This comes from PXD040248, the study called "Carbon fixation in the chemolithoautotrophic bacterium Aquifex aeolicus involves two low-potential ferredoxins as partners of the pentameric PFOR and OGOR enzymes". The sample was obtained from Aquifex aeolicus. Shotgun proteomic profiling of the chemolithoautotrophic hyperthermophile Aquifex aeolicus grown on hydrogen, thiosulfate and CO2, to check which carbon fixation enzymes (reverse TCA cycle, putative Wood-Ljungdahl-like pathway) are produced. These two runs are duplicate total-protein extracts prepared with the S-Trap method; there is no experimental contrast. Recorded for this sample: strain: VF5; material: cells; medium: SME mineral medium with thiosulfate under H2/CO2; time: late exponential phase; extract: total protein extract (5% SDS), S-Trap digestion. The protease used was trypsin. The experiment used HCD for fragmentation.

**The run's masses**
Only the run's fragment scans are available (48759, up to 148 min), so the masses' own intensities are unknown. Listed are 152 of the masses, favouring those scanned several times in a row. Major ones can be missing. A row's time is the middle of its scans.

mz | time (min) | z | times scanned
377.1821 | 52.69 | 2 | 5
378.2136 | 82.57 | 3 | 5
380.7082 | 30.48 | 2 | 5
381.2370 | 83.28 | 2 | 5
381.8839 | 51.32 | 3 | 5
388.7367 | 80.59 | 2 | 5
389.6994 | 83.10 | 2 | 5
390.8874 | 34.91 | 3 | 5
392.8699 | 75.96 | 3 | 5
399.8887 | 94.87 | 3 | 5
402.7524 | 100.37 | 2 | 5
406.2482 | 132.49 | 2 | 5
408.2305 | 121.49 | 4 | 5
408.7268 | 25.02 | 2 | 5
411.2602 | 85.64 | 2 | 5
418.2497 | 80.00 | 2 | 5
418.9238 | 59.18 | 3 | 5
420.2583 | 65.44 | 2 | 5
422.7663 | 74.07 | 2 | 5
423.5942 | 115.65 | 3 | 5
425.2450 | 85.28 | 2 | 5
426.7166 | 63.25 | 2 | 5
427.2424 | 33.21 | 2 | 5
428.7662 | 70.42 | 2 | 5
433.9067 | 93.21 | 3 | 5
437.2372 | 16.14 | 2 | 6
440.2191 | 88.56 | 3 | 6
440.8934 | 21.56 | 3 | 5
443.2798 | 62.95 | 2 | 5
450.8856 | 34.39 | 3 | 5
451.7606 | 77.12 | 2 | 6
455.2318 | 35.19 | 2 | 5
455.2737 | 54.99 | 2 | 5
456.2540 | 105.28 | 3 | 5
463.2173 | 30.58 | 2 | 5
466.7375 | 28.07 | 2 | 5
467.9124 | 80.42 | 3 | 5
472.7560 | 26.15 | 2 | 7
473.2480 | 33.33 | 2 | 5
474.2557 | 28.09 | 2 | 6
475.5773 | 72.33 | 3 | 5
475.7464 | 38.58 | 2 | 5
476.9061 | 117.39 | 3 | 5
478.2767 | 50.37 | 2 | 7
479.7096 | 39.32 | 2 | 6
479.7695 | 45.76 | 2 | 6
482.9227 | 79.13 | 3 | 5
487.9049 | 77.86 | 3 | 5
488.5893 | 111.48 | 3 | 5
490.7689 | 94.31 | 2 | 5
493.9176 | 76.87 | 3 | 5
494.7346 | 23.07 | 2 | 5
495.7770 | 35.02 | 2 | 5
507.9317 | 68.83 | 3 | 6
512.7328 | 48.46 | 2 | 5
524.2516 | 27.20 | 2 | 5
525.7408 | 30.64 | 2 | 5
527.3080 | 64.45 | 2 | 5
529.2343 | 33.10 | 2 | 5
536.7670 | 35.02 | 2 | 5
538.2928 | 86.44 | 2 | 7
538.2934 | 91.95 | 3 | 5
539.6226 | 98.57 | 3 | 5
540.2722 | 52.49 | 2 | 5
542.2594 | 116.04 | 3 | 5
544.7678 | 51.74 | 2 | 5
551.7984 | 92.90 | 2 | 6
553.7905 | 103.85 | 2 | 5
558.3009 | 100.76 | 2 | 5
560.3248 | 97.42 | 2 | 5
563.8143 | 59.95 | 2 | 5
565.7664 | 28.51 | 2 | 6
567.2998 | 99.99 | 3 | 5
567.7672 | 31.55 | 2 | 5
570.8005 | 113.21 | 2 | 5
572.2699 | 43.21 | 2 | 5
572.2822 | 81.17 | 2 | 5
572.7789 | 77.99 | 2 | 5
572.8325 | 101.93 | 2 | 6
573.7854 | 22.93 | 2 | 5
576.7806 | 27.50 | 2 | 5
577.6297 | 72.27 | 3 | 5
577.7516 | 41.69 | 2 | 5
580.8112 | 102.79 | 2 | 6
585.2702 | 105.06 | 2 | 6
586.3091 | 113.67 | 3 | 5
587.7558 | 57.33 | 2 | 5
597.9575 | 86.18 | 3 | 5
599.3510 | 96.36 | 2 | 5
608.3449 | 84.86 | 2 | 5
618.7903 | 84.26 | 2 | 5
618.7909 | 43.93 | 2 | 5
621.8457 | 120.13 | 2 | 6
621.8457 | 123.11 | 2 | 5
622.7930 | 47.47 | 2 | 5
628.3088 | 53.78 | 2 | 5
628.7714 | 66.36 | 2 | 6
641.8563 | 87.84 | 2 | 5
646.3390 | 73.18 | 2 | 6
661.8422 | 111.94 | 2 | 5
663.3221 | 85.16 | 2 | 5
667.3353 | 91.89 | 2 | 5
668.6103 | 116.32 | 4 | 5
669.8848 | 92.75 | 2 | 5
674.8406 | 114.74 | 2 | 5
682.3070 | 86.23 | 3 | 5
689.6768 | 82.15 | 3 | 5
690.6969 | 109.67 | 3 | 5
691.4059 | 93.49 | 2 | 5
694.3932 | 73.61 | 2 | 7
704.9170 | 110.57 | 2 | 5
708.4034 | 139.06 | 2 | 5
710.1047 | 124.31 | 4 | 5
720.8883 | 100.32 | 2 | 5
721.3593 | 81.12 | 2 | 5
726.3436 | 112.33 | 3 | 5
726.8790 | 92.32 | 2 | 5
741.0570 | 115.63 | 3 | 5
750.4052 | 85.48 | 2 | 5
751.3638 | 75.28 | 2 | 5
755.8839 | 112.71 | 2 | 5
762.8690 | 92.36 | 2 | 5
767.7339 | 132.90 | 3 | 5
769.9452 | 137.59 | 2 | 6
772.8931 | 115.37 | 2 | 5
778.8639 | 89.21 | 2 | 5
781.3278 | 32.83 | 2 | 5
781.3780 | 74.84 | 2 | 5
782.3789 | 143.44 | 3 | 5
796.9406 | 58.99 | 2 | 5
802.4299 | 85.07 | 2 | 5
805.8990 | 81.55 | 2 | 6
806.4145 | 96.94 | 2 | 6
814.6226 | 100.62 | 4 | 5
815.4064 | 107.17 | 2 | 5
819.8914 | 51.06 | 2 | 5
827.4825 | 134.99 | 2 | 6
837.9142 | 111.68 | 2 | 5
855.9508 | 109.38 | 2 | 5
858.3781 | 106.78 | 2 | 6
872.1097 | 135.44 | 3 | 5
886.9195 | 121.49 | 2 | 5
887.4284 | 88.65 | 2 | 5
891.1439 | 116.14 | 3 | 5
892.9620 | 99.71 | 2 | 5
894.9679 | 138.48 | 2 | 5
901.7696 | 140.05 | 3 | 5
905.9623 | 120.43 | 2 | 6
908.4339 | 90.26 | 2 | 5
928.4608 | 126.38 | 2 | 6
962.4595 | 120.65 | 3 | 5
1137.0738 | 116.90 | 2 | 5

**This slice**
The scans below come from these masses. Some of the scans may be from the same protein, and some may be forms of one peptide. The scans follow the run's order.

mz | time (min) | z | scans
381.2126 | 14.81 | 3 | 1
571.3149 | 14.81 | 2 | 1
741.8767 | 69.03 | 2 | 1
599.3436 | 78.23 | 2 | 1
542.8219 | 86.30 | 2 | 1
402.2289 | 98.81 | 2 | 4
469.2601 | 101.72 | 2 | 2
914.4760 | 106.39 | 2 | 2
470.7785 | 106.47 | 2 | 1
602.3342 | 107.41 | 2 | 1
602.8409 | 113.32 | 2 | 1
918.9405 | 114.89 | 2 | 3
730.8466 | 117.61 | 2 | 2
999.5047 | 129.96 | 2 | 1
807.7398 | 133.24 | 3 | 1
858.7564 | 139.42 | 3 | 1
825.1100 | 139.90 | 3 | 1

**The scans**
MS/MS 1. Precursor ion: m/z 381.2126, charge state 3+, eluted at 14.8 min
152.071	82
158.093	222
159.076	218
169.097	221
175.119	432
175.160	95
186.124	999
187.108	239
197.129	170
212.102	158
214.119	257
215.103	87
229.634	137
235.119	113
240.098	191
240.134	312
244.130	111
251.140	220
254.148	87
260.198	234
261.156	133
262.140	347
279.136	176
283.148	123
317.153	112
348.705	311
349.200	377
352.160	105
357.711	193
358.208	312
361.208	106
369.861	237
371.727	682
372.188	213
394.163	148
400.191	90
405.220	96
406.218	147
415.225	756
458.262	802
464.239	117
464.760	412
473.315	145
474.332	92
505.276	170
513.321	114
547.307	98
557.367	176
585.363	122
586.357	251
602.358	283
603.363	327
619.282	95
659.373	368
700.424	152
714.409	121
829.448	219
Match: NVVDQKPVDK - 99%
Source protein: Septum site-determining protein MinD (minD1, O67267)
Marked peaks: 186.12 is a2, 187.11 is int VD-28, 197.13 is int PV, 214.12 is b2, 215.10 is int VD, 229.63 is y4^2, 244.13 is y2-18, 262.14 is y2, 348.71 is y6-18^2, 349.20 is y6-17^2, 357.71 is y6^2, 361.21 is y3, 372.19 is int DQK, 406.22 is y7-18^2, 415.23 is y7^2, 458.26 is y4, 464.76 is y8^2, 586.36 is y5, 714.41 is y6, 829.45 is y7

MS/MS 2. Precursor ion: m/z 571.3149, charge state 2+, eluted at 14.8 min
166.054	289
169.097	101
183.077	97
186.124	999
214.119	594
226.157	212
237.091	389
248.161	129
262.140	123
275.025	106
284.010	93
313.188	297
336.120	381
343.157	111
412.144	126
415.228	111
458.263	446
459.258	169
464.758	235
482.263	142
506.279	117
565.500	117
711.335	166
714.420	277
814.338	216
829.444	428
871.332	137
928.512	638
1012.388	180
Same neutral mass as scan 1, at another charge and at about the same time. Shared peaks include scan 1's b2, y2, y4, y6, y7, y7^2 and y8^2.
Match: NVVDQKPVDK - 99%
Source protein: Septum site-determining protein MinD (minD1, O67267)
Marked peaks: 186.12 is a2, 214.12 is b2, 226.16 is int KP, 262.14 is y2, 313.19 is b3, 415.23 is y7^2, 458.26 is y4, 464.76 is y8^2, 714.42 is y6, 829.44 is y7, 928.51 is y8

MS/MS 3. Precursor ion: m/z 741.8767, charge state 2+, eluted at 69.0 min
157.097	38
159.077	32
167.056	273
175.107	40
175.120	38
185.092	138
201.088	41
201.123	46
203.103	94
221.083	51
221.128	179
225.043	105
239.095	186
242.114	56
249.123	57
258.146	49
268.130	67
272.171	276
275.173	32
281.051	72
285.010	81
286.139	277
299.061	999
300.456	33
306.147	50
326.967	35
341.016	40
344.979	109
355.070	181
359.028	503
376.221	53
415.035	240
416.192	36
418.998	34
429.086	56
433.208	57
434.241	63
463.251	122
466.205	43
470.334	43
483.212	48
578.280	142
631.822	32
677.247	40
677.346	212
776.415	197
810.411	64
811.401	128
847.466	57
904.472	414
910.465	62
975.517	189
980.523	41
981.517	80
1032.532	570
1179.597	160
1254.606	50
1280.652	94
Match: TTTFGAGAVVDSTQK - 99%
Source protein: Flagellar hook protein FlgE (flgE, O67711)
Marked peaks: 175.11 is a2, 185.09 is b2-18, 203.10 is b2, 258.15 is y2-17, 275.17 is y2, 286.14 is b3-18, 306.15 is int TFG, 376.22 is y3, 433.21 is b4-18, 463.25 is y4, 578.28 is y5, 631.82 is y13-18^2, 677.35 is y6, 776.42 is y7, 847.47 is y8, 904.47 is y9, 975.52 is y10, 1032.53 is y11, 1179.60 is y12, 1280.65 is y13

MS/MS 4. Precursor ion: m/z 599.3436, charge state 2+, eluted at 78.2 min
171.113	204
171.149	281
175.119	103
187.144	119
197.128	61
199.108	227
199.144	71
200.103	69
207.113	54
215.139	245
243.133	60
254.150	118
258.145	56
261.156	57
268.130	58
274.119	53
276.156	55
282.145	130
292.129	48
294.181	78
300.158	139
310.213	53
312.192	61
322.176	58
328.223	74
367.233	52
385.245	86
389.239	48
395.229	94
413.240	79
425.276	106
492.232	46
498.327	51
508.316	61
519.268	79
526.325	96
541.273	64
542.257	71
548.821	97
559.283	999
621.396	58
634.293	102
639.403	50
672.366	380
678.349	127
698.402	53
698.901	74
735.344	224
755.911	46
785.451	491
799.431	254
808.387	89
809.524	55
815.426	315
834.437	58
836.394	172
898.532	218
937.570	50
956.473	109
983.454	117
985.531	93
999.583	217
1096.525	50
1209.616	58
Match: TPTILLPGGSNK - 99%
Source protein: Flagellar hook protein FlgE (flgE, O67711)
Marked peaks: 171.11 is a2, 187.14 is int TI-28, 197.13 is int TI-18, 199.11 is b2, 215.14 is int TI, 261.16 is y2, 282.15 is b3-18, 294.18 is int PTI-18, 300.16 is b3, 310.21 is int TIL-18, 312.19 is int PTI, 328.22 is int TIL, 385.25 is a4, 395.23 is b4-18, 413.24 is b4, 425.28 is int PTIL, 498.33 is a5, 508.32 is b5-18, 526.33 is b5, 541.27 is y6-18, 542.26 is y6-17, 548.82 is y11^2, 559.28 is y6, 621.40 is b6-18, 639.40 is b6, 672.37 is y7, 785.45 is y8, 898.53 is y9, 999.58 is y10

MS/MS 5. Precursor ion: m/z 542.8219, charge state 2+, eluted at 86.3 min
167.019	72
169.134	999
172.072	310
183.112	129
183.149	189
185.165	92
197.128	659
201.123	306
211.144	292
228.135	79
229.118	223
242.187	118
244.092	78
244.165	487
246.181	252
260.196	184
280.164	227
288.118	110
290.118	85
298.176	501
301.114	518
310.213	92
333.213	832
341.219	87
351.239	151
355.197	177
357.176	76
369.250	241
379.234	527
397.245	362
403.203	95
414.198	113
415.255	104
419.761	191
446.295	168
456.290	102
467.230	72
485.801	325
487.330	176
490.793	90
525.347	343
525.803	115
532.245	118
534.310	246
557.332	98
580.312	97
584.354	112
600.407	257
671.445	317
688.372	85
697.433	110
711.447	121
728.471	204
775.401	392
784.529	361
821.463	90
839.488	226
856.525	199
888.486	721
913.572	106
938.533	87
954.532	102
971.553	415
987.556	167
Match: LDQQLNLLK - 99%
Source protein: Septum site-determining protein MinD (minD1, O67267)
Marked peaks: 201.12 is a2, 229.12 is b2, 242.19 is y2-18, 244.17 is y4^2, 260.20 is y2, 341.22 is int LNL, 357.18 is b3, 467.23 is b4-18, 534.31 is prec-17^2, 580.31 is b5-18, 600.41 is y5, 728.47 is y6, 856.53 is y7, 938.53 is b8, 954.53 is y8-17, 971.55 is y8

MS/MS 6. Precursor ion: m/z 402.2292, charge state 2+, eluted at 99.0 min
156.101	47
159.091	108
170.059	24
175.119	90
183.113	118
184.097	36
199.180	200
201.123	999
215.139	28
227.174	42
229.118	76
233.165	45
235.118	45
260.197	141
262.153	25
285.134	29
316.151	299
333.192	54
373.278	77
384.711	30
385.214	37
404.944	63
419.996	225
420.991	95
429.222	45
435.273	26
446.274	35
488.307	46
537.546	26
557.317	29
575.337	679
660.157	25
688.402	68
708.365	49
Match: DLSDLIK - 90%
Source protein: Septum site-determining protein MinD (minD1, O67267)
Marked peaks: 199.18 is int LI-28, 201.12 is a2, 227.17 is int LI, 229.12 is b2, 260.20 is y2, 316.15 is b3, 373.28 is y3, 488.31 is y4, 575.34 is y5

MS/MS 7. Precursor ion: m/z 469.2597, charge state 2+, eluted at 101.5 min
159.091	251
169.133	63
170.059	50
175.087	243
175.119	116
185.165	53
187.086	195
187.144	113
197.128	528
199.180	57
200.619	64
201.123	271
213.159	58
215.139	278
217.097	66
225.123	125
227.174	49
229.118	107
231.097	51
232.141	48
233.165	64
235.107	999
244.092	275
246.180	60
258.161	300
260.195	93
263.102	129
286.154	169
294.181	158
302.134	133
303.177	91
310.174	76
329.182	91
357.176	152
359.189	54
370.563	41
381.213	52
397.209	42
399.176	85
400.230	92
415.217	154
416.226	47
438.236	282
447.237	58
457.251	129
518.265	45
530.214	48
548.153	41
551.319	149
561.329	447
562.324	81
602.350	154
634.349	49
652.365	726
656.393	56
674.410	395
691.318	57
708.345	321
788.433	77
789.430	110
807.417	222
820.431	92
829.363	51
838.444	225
Match: VWTIGSFK - 99%
Source protein: Flagellar hook protein FlgE (flgE, O67711)
Marked peaks: 159.09 is immonium W, 258.16 is a2, 286.15 is b2, 294.18 is y2, 359.19 is int TIGS, 381.21 is y3, 438.24 is y4, 551.32 is y5, 634.35 is y6-18, 652.37 is y6, 820.43 is y7-18, 838.44 is y7

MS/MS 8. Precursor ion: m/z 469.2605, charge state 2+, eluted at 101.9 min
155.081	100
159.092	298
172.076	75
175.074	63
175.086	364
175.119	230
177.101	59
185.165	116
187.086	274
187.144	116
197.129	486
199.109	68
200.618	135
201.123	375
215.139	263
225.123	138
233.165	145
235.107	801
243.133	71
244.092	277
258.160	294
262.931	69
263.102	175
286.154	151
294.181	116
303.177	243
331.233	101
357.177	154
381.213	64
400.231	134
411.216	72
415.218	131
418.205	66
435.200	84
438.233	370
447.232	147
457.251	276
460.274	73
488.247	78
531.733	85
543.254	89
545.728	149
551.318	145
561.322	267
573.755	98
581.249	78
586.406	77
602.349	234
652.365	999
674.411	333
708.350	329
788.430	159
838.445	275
Same precursor as scan 7 and at about the same time. Recurring here: that scan's b2, y2, y3, y4, y5, y6 and y7.
Match: VWTIGSFK - 99%
Source protein: Flagellar hook protein FlgE (flgE, O67711)
Marked peaks: 159.09 is immonium W, 258.16 is a2, 286.15 is b2, 294.18 is y2, 381.21 is y3, 411.22 is y7-17^2, 438.23 is y4, 551.32 is y5, 652.37 is y6, 838.45 is y7

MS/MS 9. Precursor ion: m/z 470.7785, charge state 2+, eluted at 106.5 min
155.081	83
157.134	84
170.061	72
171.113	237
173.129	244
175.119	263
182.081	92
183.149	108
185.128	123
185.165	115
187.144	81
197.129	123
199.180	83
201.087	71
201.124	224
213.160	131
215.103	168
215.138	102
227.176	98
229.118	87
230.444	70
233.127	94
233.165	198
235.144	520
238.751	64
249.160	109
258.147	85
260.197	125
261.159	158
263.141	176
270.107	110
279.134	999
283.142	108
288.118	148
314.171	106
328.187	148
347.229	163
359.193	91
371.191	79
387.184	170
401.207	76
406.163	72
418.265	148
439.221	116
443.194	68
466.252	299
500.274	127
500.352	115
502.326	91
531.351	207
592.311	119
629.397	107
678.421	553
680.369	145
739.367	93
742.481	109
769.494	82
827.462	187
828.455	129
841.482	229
Match: VYFLASLK - 99%
Source protein: Flagellar hook protein FlgE (flgE, O67711)
Marked peaks: 201.12 is y4-17^2, 235.14 is a2, 260.20 is y2, 263.14 is b2, 347.23 is y3, 418.27 is y4, 531.35 is y5, 678.42 is y6, 841.48 is y7

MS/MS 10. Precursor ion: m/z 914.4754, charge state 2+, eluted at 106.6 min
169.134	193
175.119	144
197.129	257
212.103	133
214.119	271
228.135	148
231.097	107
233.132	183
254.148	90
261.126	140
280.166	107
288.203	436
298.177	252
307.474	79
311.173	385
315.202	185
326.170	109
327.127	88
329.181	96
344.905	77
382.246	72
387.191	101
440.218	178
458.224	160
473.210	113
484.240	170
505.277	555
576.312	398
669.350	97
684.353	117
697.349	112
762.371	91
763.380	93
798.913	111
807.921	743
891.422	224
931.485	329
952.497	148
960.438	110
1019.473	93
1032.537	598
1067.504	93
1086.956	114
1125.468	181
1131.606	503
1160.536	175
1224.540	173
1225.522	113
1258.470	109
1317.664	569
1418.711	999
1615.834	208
Match: VNPVTGEVTGTQLEDIR - 99%
Source protein: Flagellar hook protein FlgE (flgE, O67711)
Marked peaks: 169.13 is int PV-28, 175.12 is y1, 197.13 is int PV, 212.10 is int NP, 214.12 is b2, 280.17 is int PVT-18, 288.20 is y2, 298.18 is int PVT, 311.17 is b3, 387.19 is int VTGE, 484.24 is int PVTGE, 697.35 is b7, 798.91 is y15-18^2, 807.92 is y15^2, 931.49 is y8, 1032.54 is y9, 1131.61 is y10, 1317.66 is y12, 1418.71 is y13

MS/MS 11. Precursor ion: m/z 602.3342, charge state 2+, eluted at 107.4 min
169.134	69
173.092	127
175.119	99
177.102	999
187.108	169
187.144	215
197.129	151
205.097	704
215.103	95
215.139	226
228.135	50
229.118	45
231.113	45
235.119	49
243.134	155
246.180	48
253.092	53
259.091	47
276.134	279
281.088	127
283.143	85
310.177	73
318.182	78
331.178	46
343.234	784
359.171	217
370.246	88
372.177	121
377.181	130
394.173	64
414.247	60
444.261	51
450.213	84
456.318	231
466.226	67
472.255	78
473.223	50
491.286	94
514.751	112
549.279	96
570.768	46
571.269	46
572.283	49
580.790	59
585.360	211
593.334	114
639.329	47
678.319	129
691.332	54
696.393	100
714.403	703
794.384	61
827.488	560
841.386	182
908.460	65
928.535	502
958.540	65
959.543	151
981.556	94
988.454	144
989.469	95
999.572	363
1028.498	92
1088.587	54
Match: GFATIEELPVK - 99%
Source protein: Septum site-determining protein MinD (minD1, O67267)
Marked peaks: 169.13 is int PV-28, 173.09 is int AT, 177.10 is a2, 187.14 is int TI-28, 197.13 is int PV, 205.10 is b2, 215.14 is int TI, 243.13 is int IE, 246.18 is y2, 259.09 is int EE, 276.13 is b3, 343.23 is y3, 359.17 is b4-18, 372.18 is int IEE, 377.18 is b4, 414.25 is y7^2, 456.32 is y4, 472.26 is b5-18, 473.22 is int TIEE, 491.29 is y9-18^2, 585.36 is y5, 593.33 is prec-18^2, 696.39 is y6-18, 714.40 is y6, 827.49 is y7, 928.54 is y8, 981.56 is y9-18, 999.57 is y9

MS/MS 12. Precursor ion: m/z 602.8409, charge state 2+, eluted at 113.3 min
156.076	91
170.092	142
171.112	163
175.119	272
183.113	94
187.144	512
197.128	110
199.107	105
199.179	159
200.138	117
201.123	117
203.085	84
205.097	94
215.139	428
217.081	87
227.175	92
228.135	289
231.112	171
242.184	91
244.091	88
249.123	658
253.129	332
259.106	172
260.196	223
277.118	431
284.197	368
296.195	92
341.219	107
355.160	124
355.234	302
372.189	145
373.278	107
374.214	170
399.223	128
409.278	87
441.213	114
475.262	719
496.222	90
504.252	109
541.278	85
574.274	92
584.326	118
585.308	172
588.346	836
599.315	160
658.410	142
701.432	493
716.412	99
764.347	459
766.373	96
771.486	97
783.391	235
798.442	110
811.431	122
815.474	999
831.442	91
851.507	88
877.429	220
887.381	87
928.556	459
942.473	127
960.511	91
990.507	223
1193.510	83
Match: EFINLITAQR - 99%
Source protein: Flagellar hook protein FlgE (flgE, O67711)
Marked peaks: 175.12 is y1, 187.14 is int IT-28, 197.13 is int IT-18, 199.18 is int LI-28, 200.14 is int IN-28, 215.14 is int IT, 227.18 is int LI, 228.14 is int IN, 249.12 is a2, 259.11 is b2-18, 277.12 is b2, 341.22 is int INL, 372.19 is b3-18, 374.21 is y3, 475.26 is y4, 504.25 is b4, 588.35 is y5, 599.32 is b5-18, 701.43 is y6, 798.44 is y7-17, 815.47 is y7, 928.56 is y8

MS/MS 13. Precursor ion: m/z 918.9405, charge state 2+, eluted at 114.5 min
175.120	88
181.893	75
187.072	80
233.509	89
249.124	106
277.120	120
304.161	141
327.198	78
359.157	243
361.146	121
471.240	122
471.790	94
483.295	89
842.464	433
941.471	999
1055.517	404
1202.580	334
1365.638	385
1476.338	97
Match: ATGEIYFNPPTNLDER - 90%
Source protein: Flagellar hook protein FlgE (flgE, O67711)
Marked peaks: 175.12 is y1, 187.07 is int GE, 304.16 is y2, 359.16 is b4, 471.24 is y8^2, 941.47 is y8, 1055.52 is y9, 1202.58 is y10, 1365.64 is y11

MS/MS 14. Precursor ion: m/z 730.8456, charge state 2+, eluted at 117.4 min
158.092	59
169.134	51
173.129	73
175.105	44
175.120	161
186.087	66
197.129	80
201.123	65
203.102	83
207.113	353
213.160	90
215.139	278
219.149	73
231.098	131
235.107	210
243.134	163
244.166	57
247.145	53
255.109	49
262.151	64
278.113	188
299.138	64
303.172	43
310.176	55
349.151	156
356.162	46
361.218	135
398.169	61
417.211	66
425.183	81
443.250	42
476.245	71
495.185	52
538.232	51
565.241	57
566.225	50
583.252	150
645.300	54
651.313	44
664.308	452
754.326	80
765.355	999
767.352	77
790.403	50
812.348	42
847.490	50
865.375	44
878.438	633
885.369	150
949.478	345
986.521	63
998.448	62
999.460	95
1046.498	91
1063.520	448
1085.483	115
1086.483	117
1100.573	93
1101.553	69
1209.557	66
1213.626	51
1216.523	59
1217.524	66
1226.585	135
Match: SFYNAITGMDVSR - 99%
Source protein: Flagellar hook protein FlgE (flgE, O67711)
Marked peaks: 158.09 is y1-17, 175.12 is y1, 186.09 is int NA, 197.13 is int IT-18, 207.11 is a2, 215.14 is int IT, 235.11 is b2, 262.15 is y2, 278.11 is int YN, 349.15 is int YNA, 361.22 is y3, 398.17 is b3, 425.18 is int FYN, 476.25 is y4, 495.19 is b4-17, 565.24 is b5-18, 566.23 is b5-17, 583.25 is b5, 664.31 is y6, 765.36 is y7, 878.44 is y8, 949.48 is y9, 1046.50 is y10-17, 1063.52 is y10, 1209.56 is y11-17, 1226.59 is y11
Apparently also in the isolation window: ELMSLMDEEAYK, charge 2, m/z 729.83; its peaks: 243.13 is b2, 310.18 is y2, 754.33 is y6, 885.37 is y7, 998.45 is y8, 1085.48 is y9, 1216.52 is y10

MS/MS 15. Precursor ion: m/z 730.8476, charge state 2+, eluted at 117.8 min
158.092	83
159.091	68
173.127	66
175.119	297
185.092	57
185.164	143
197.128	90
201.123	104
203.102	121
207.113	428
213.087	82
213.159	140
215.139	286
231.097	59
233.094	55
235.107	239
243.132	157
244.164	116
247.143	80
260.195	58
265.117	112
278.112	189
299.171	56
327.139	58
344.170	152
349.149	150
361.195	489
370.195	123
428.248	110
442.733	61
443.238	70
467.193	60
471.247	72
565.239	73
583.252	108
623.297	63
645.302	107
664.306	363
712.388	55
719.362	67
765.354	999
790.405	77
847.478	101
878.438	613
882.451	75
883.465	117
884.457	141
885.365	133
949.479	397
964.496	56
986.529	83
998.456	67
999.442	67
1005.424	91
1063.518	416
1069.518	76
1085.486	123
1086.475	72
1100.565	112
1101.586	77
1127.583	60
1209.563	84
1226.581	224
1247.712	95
The same precursor as scan 14 and at about the same time. The peaks in common include scan 14's b5, y1, y6, y7, y8, y9, y10 and y11.
Match: SFYNAITGMDVSR - 99%
Source protein: Flagellar hook protein FlgE (flgE, O67711)
Marked peaks: 158.09 is y1-17, 175.12 is y1, 197.13 is int IT-18, 207.11 is a2, 215.14 is int IT, 235.11 is b2, 278.11 is int YN, 299.17 is int NAI, 349.15 is int YNA, 565.24 is b5-18, 583.25 is b5, 664.31 is y6, 765.35 is y7, 878.44 is y8, 949.48 is y9, 1063.52 is y10, 1209.56 is y11-17, 1226.58 is y11

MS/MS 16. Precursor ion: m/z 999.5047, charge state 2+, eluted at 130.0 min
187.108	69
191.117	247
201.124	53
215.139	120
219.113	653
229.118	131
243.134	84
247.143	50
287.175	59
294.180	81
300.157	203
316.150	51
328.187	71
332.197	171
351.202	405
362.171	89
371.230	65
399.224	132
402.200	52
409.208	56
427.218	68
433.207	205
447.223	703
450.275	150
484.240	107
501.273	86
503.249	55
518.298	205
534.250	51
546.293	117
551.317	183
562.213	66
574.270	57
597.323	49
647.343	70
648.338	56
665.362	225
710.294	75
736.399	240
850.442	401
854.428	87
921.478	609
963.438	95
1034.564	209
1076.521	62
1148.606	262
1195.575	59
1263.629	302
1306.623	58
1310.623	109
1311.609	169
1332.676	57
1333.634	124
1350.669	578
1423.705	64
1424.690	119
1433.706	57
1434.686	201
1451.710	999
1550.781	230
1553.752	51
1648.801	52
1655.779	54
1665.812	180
Match: FALDVTSDNLANANTVGFK isolated at M+1 - 99%
Source protein: Flagellar hook protein FlgE (flgE, O67711)
Marked peaks: 191.12 is a2, 201.12 is int VT, 219.11 is b2, 229.12 is int LD, 294.18 is y2, 300.16 is int ALD, 316.15 is int DVT, 328.19 is int LDV, 332.20 is b3, 351.20 is y3, 399.22 is int ALDV, 447.22 is b4, 450.28 is y4, 518.30 is a5, 546.29 is b5, 551.32 is y5, 647.34 is b6, 648.34 is y6-17, 665.36 is y6, 736.40 is y7, 850.44 is y8, 921.48 is y9, 963.44 is b9, 1034.56 is y10, 1076.52 is b10, 1148.61 is y11, 1263.63 is y12, 1333.63 is y13-17, 1350.67 is y13, 1433.71 is y14-18, 1434.69 is y14-17, 1451.71 is y14, 1550.78 is y15, 1665.81 is y16

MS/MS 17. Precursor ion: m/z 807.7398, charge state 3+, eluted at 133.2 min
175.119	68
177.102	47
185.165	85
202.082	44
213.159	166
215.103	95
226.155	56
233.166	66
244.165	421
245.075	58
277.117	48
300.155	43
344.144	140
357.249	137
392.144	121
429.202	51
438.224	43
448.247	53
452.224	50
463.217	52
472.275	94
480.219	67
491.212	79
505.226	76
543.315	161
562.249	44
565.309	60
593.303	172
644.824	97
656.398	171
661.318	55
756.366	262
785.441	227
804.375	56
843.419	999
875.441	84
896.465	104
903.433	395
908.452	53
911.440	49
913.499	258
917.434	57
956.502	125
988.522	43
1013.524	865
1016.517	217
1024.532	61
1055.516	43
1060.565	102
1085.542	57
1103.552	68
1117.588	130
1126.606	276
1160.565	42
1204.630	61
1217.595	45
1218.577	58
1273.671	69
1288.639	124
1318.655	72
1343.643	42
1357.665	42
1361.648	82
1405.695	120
Match: VNEHLYFISGGSGFQELADLPK - 99%
Source protein: Septum site-determining protein MinD (minD1, O67267)
Marked peaks: 202.08 is int SGG, 226.16 is y2-18, 244.17 is y2, 300.16 is int LAD, 357.25 is y3, 448.25 is y8-18^2, 452.22 is b7^2, 472.28 is y4, 480.22 is b4, 543.32 is y5, 565.31 is a5, 593.30 is b5, 656.40 is y6, 756.37 is b6, 785.44 is y7, 875.44 is a7, 896.47 is y8-17, 903.43 is b7, 913.50 is y8, 988.52 is a8, 1016.52 is b8, 1060.57 is y9, 1085.54 is b9-18, 1103.55 is b9, 1117.59 is y10, 1160.57 is b10, 1204.63 is y11, 1217.60 is b11, 1318.66 is y13, 1343.64 is b13-18, 1361.65 is b13, 1405.70 is y14

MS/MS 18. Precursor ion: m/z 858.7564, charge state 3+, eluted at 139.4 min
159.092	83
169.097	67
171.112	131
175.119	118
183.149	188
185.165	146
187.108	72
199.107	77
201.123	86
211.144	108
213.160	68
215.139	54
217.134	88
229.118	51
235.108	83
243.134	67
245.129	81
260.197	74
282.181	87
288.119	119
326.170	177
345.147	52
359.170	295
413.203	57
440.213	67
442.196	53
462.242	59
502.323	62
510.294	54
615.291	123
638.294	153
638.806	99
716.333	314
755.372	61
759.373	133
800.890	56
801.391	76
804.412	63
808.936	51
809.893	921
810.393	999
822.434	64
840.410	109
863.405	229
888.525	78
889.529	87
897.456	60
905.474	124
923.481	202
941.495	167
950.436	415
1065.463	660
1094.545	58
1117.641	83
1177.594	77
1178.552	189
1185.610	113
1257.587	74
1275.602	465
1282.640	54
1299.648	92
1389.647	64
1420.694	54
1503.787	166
Match: APIIDQTTTPFNPLDSFTYNYR - 99%
Source protein: Flagellar hook protein FlgE (flgE, O67711)
Marked peaks: 169.10 is b2, 175.12 is y1, 282.18 is b3, 326.17 is int PLD, 359.17 is int PFN, 413.20 is int PLDS, 440.21 is int NPLD, 510.29 is b5, 615.29 is y4, 716.33 is y5, 822.43 is b8-18, 863.41 is y6, 923.48 is b9-18, 941.50 is b9, 950.44 is y7, 1065.46 is y8, 1178.55 is y9, 1185.61 is b11, 1257.59 is y10-18, 1275.60 is y10, 1282.64 is b12-17, 1299.65 is b12, 1389.65 is y11

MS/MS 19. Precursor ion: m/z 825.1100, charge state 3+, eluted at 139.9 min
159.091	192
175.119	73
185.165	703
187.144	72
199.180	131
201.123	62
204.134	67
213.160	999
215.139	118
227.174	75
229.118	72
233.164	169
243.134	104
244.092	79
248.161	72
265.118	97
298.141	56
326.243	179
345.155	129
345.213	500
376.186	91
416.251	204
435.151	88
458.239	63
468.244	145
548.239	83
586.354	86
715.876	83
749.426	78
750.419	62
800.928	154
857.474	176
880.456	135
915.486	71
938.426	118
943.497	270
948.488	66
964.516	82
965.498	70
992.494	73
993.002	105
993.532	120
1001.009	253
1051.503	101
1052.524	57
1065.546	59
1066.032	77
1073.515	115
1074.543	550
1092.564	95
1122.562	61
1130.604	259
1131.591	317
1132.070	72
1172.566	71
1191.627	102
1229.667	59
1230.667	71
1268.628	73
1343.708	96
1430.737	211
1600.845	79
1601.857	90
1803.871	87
Match: VLIFDGDLGLSNVHLMYGIAPTK - 99%
Source protein: Septum site-determining protein MinD (minD1, O67267)
Marked peaks: 185.17 is a2, 199.18 is int LI-28, 201.12 is int LS, 213.16 is b2, 227.17 is int LI, 229.12 is int DL, 248.16 is y2, 326.24 is b3, 345.21 is y3, 376.19 is int IFD, 416.25 is y4, 435.15 is int FDGD, 586.35 is y6, 715.88 is y13^2, 749.43 is y7, 800.93 is y15^2, 857.47 is y16^2, 880.46 is y8, 943.50 is y18^2, 992.49 is y19-17^2, 993.00 is y19-17^2 13C, 993.53 is y9, 1001.01 is y19^2, 1065.55 is y20-18^2, 1066.03 is y20-17^2, 1074.54 is y20^2, 1122.56 is y21-17^2, 1130.60 is b11, 1229.67 is y11, 1230.67 is y11 13C, 1343.71 is b13, 1430.74 is y13, 1600.85 is y15, 1601.86 is y15 13C

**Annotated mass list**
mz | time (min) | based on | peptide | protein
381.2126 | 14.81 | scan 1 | NVVDQKPVDK | minD1
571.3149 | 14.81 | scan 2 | NVVDQKPVDK | minD1
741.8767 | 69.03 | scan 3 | TTTFGAGAVVDSTQK | flgE
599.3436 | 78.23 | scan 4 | TPTILLPGGSNK | flgE
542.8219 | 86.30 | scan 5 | LDQQLNLLK | minD1
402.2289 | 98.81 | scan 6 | DLSDLIK | minD1
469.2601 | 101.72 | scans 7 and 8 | VWTIGSFK | flgE
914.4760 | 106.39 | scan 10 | VNPVTGEVTGTQLEDIR | flgE
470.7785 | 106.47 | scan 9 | VYFLASLK | flgE
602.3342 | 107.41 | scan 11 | GFATIEELPVK | minD1
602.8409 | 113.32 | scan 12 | EFINLITAQR | flgE
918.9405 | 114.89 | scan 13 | ATGEIYFNPPTNLDER | flgE
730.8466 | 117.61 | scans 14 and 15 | SFYNAITGMDVSR | flgE
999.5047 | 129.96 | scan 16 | FALDVTSDNLANANTVGFK isolated at M+1 | flgE
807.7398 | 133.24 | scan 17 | VNEHLYFISGGSGFQELADLPK | minD1
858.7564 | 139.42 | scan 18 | APIIDQTTTPFNPLDSFTYNYR | flgE
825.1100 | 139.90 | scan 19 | VLIFDGDLGLSNVHLMYGIAPTK | minD1

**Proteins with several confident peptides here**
- Scans 1, 2, 5, 6, 11, 17 and 19: 6 peptides of Septum site-determining protein MinD (minD1, O67267). These scans cover residues 5-13, 54-116 and 236-245 of its 278 residues.
- Scans 3, 4, 7, 8, 9, 10, 12, 13, 14, 15, 16 and 18: 10 peptides of Flagellar hook protein FlgE (flgE, O67711). These scans cover residues 4-35, 61-83, 138-154, 163-200, 229-236, 438-449 and 465-474 of its 482 residues.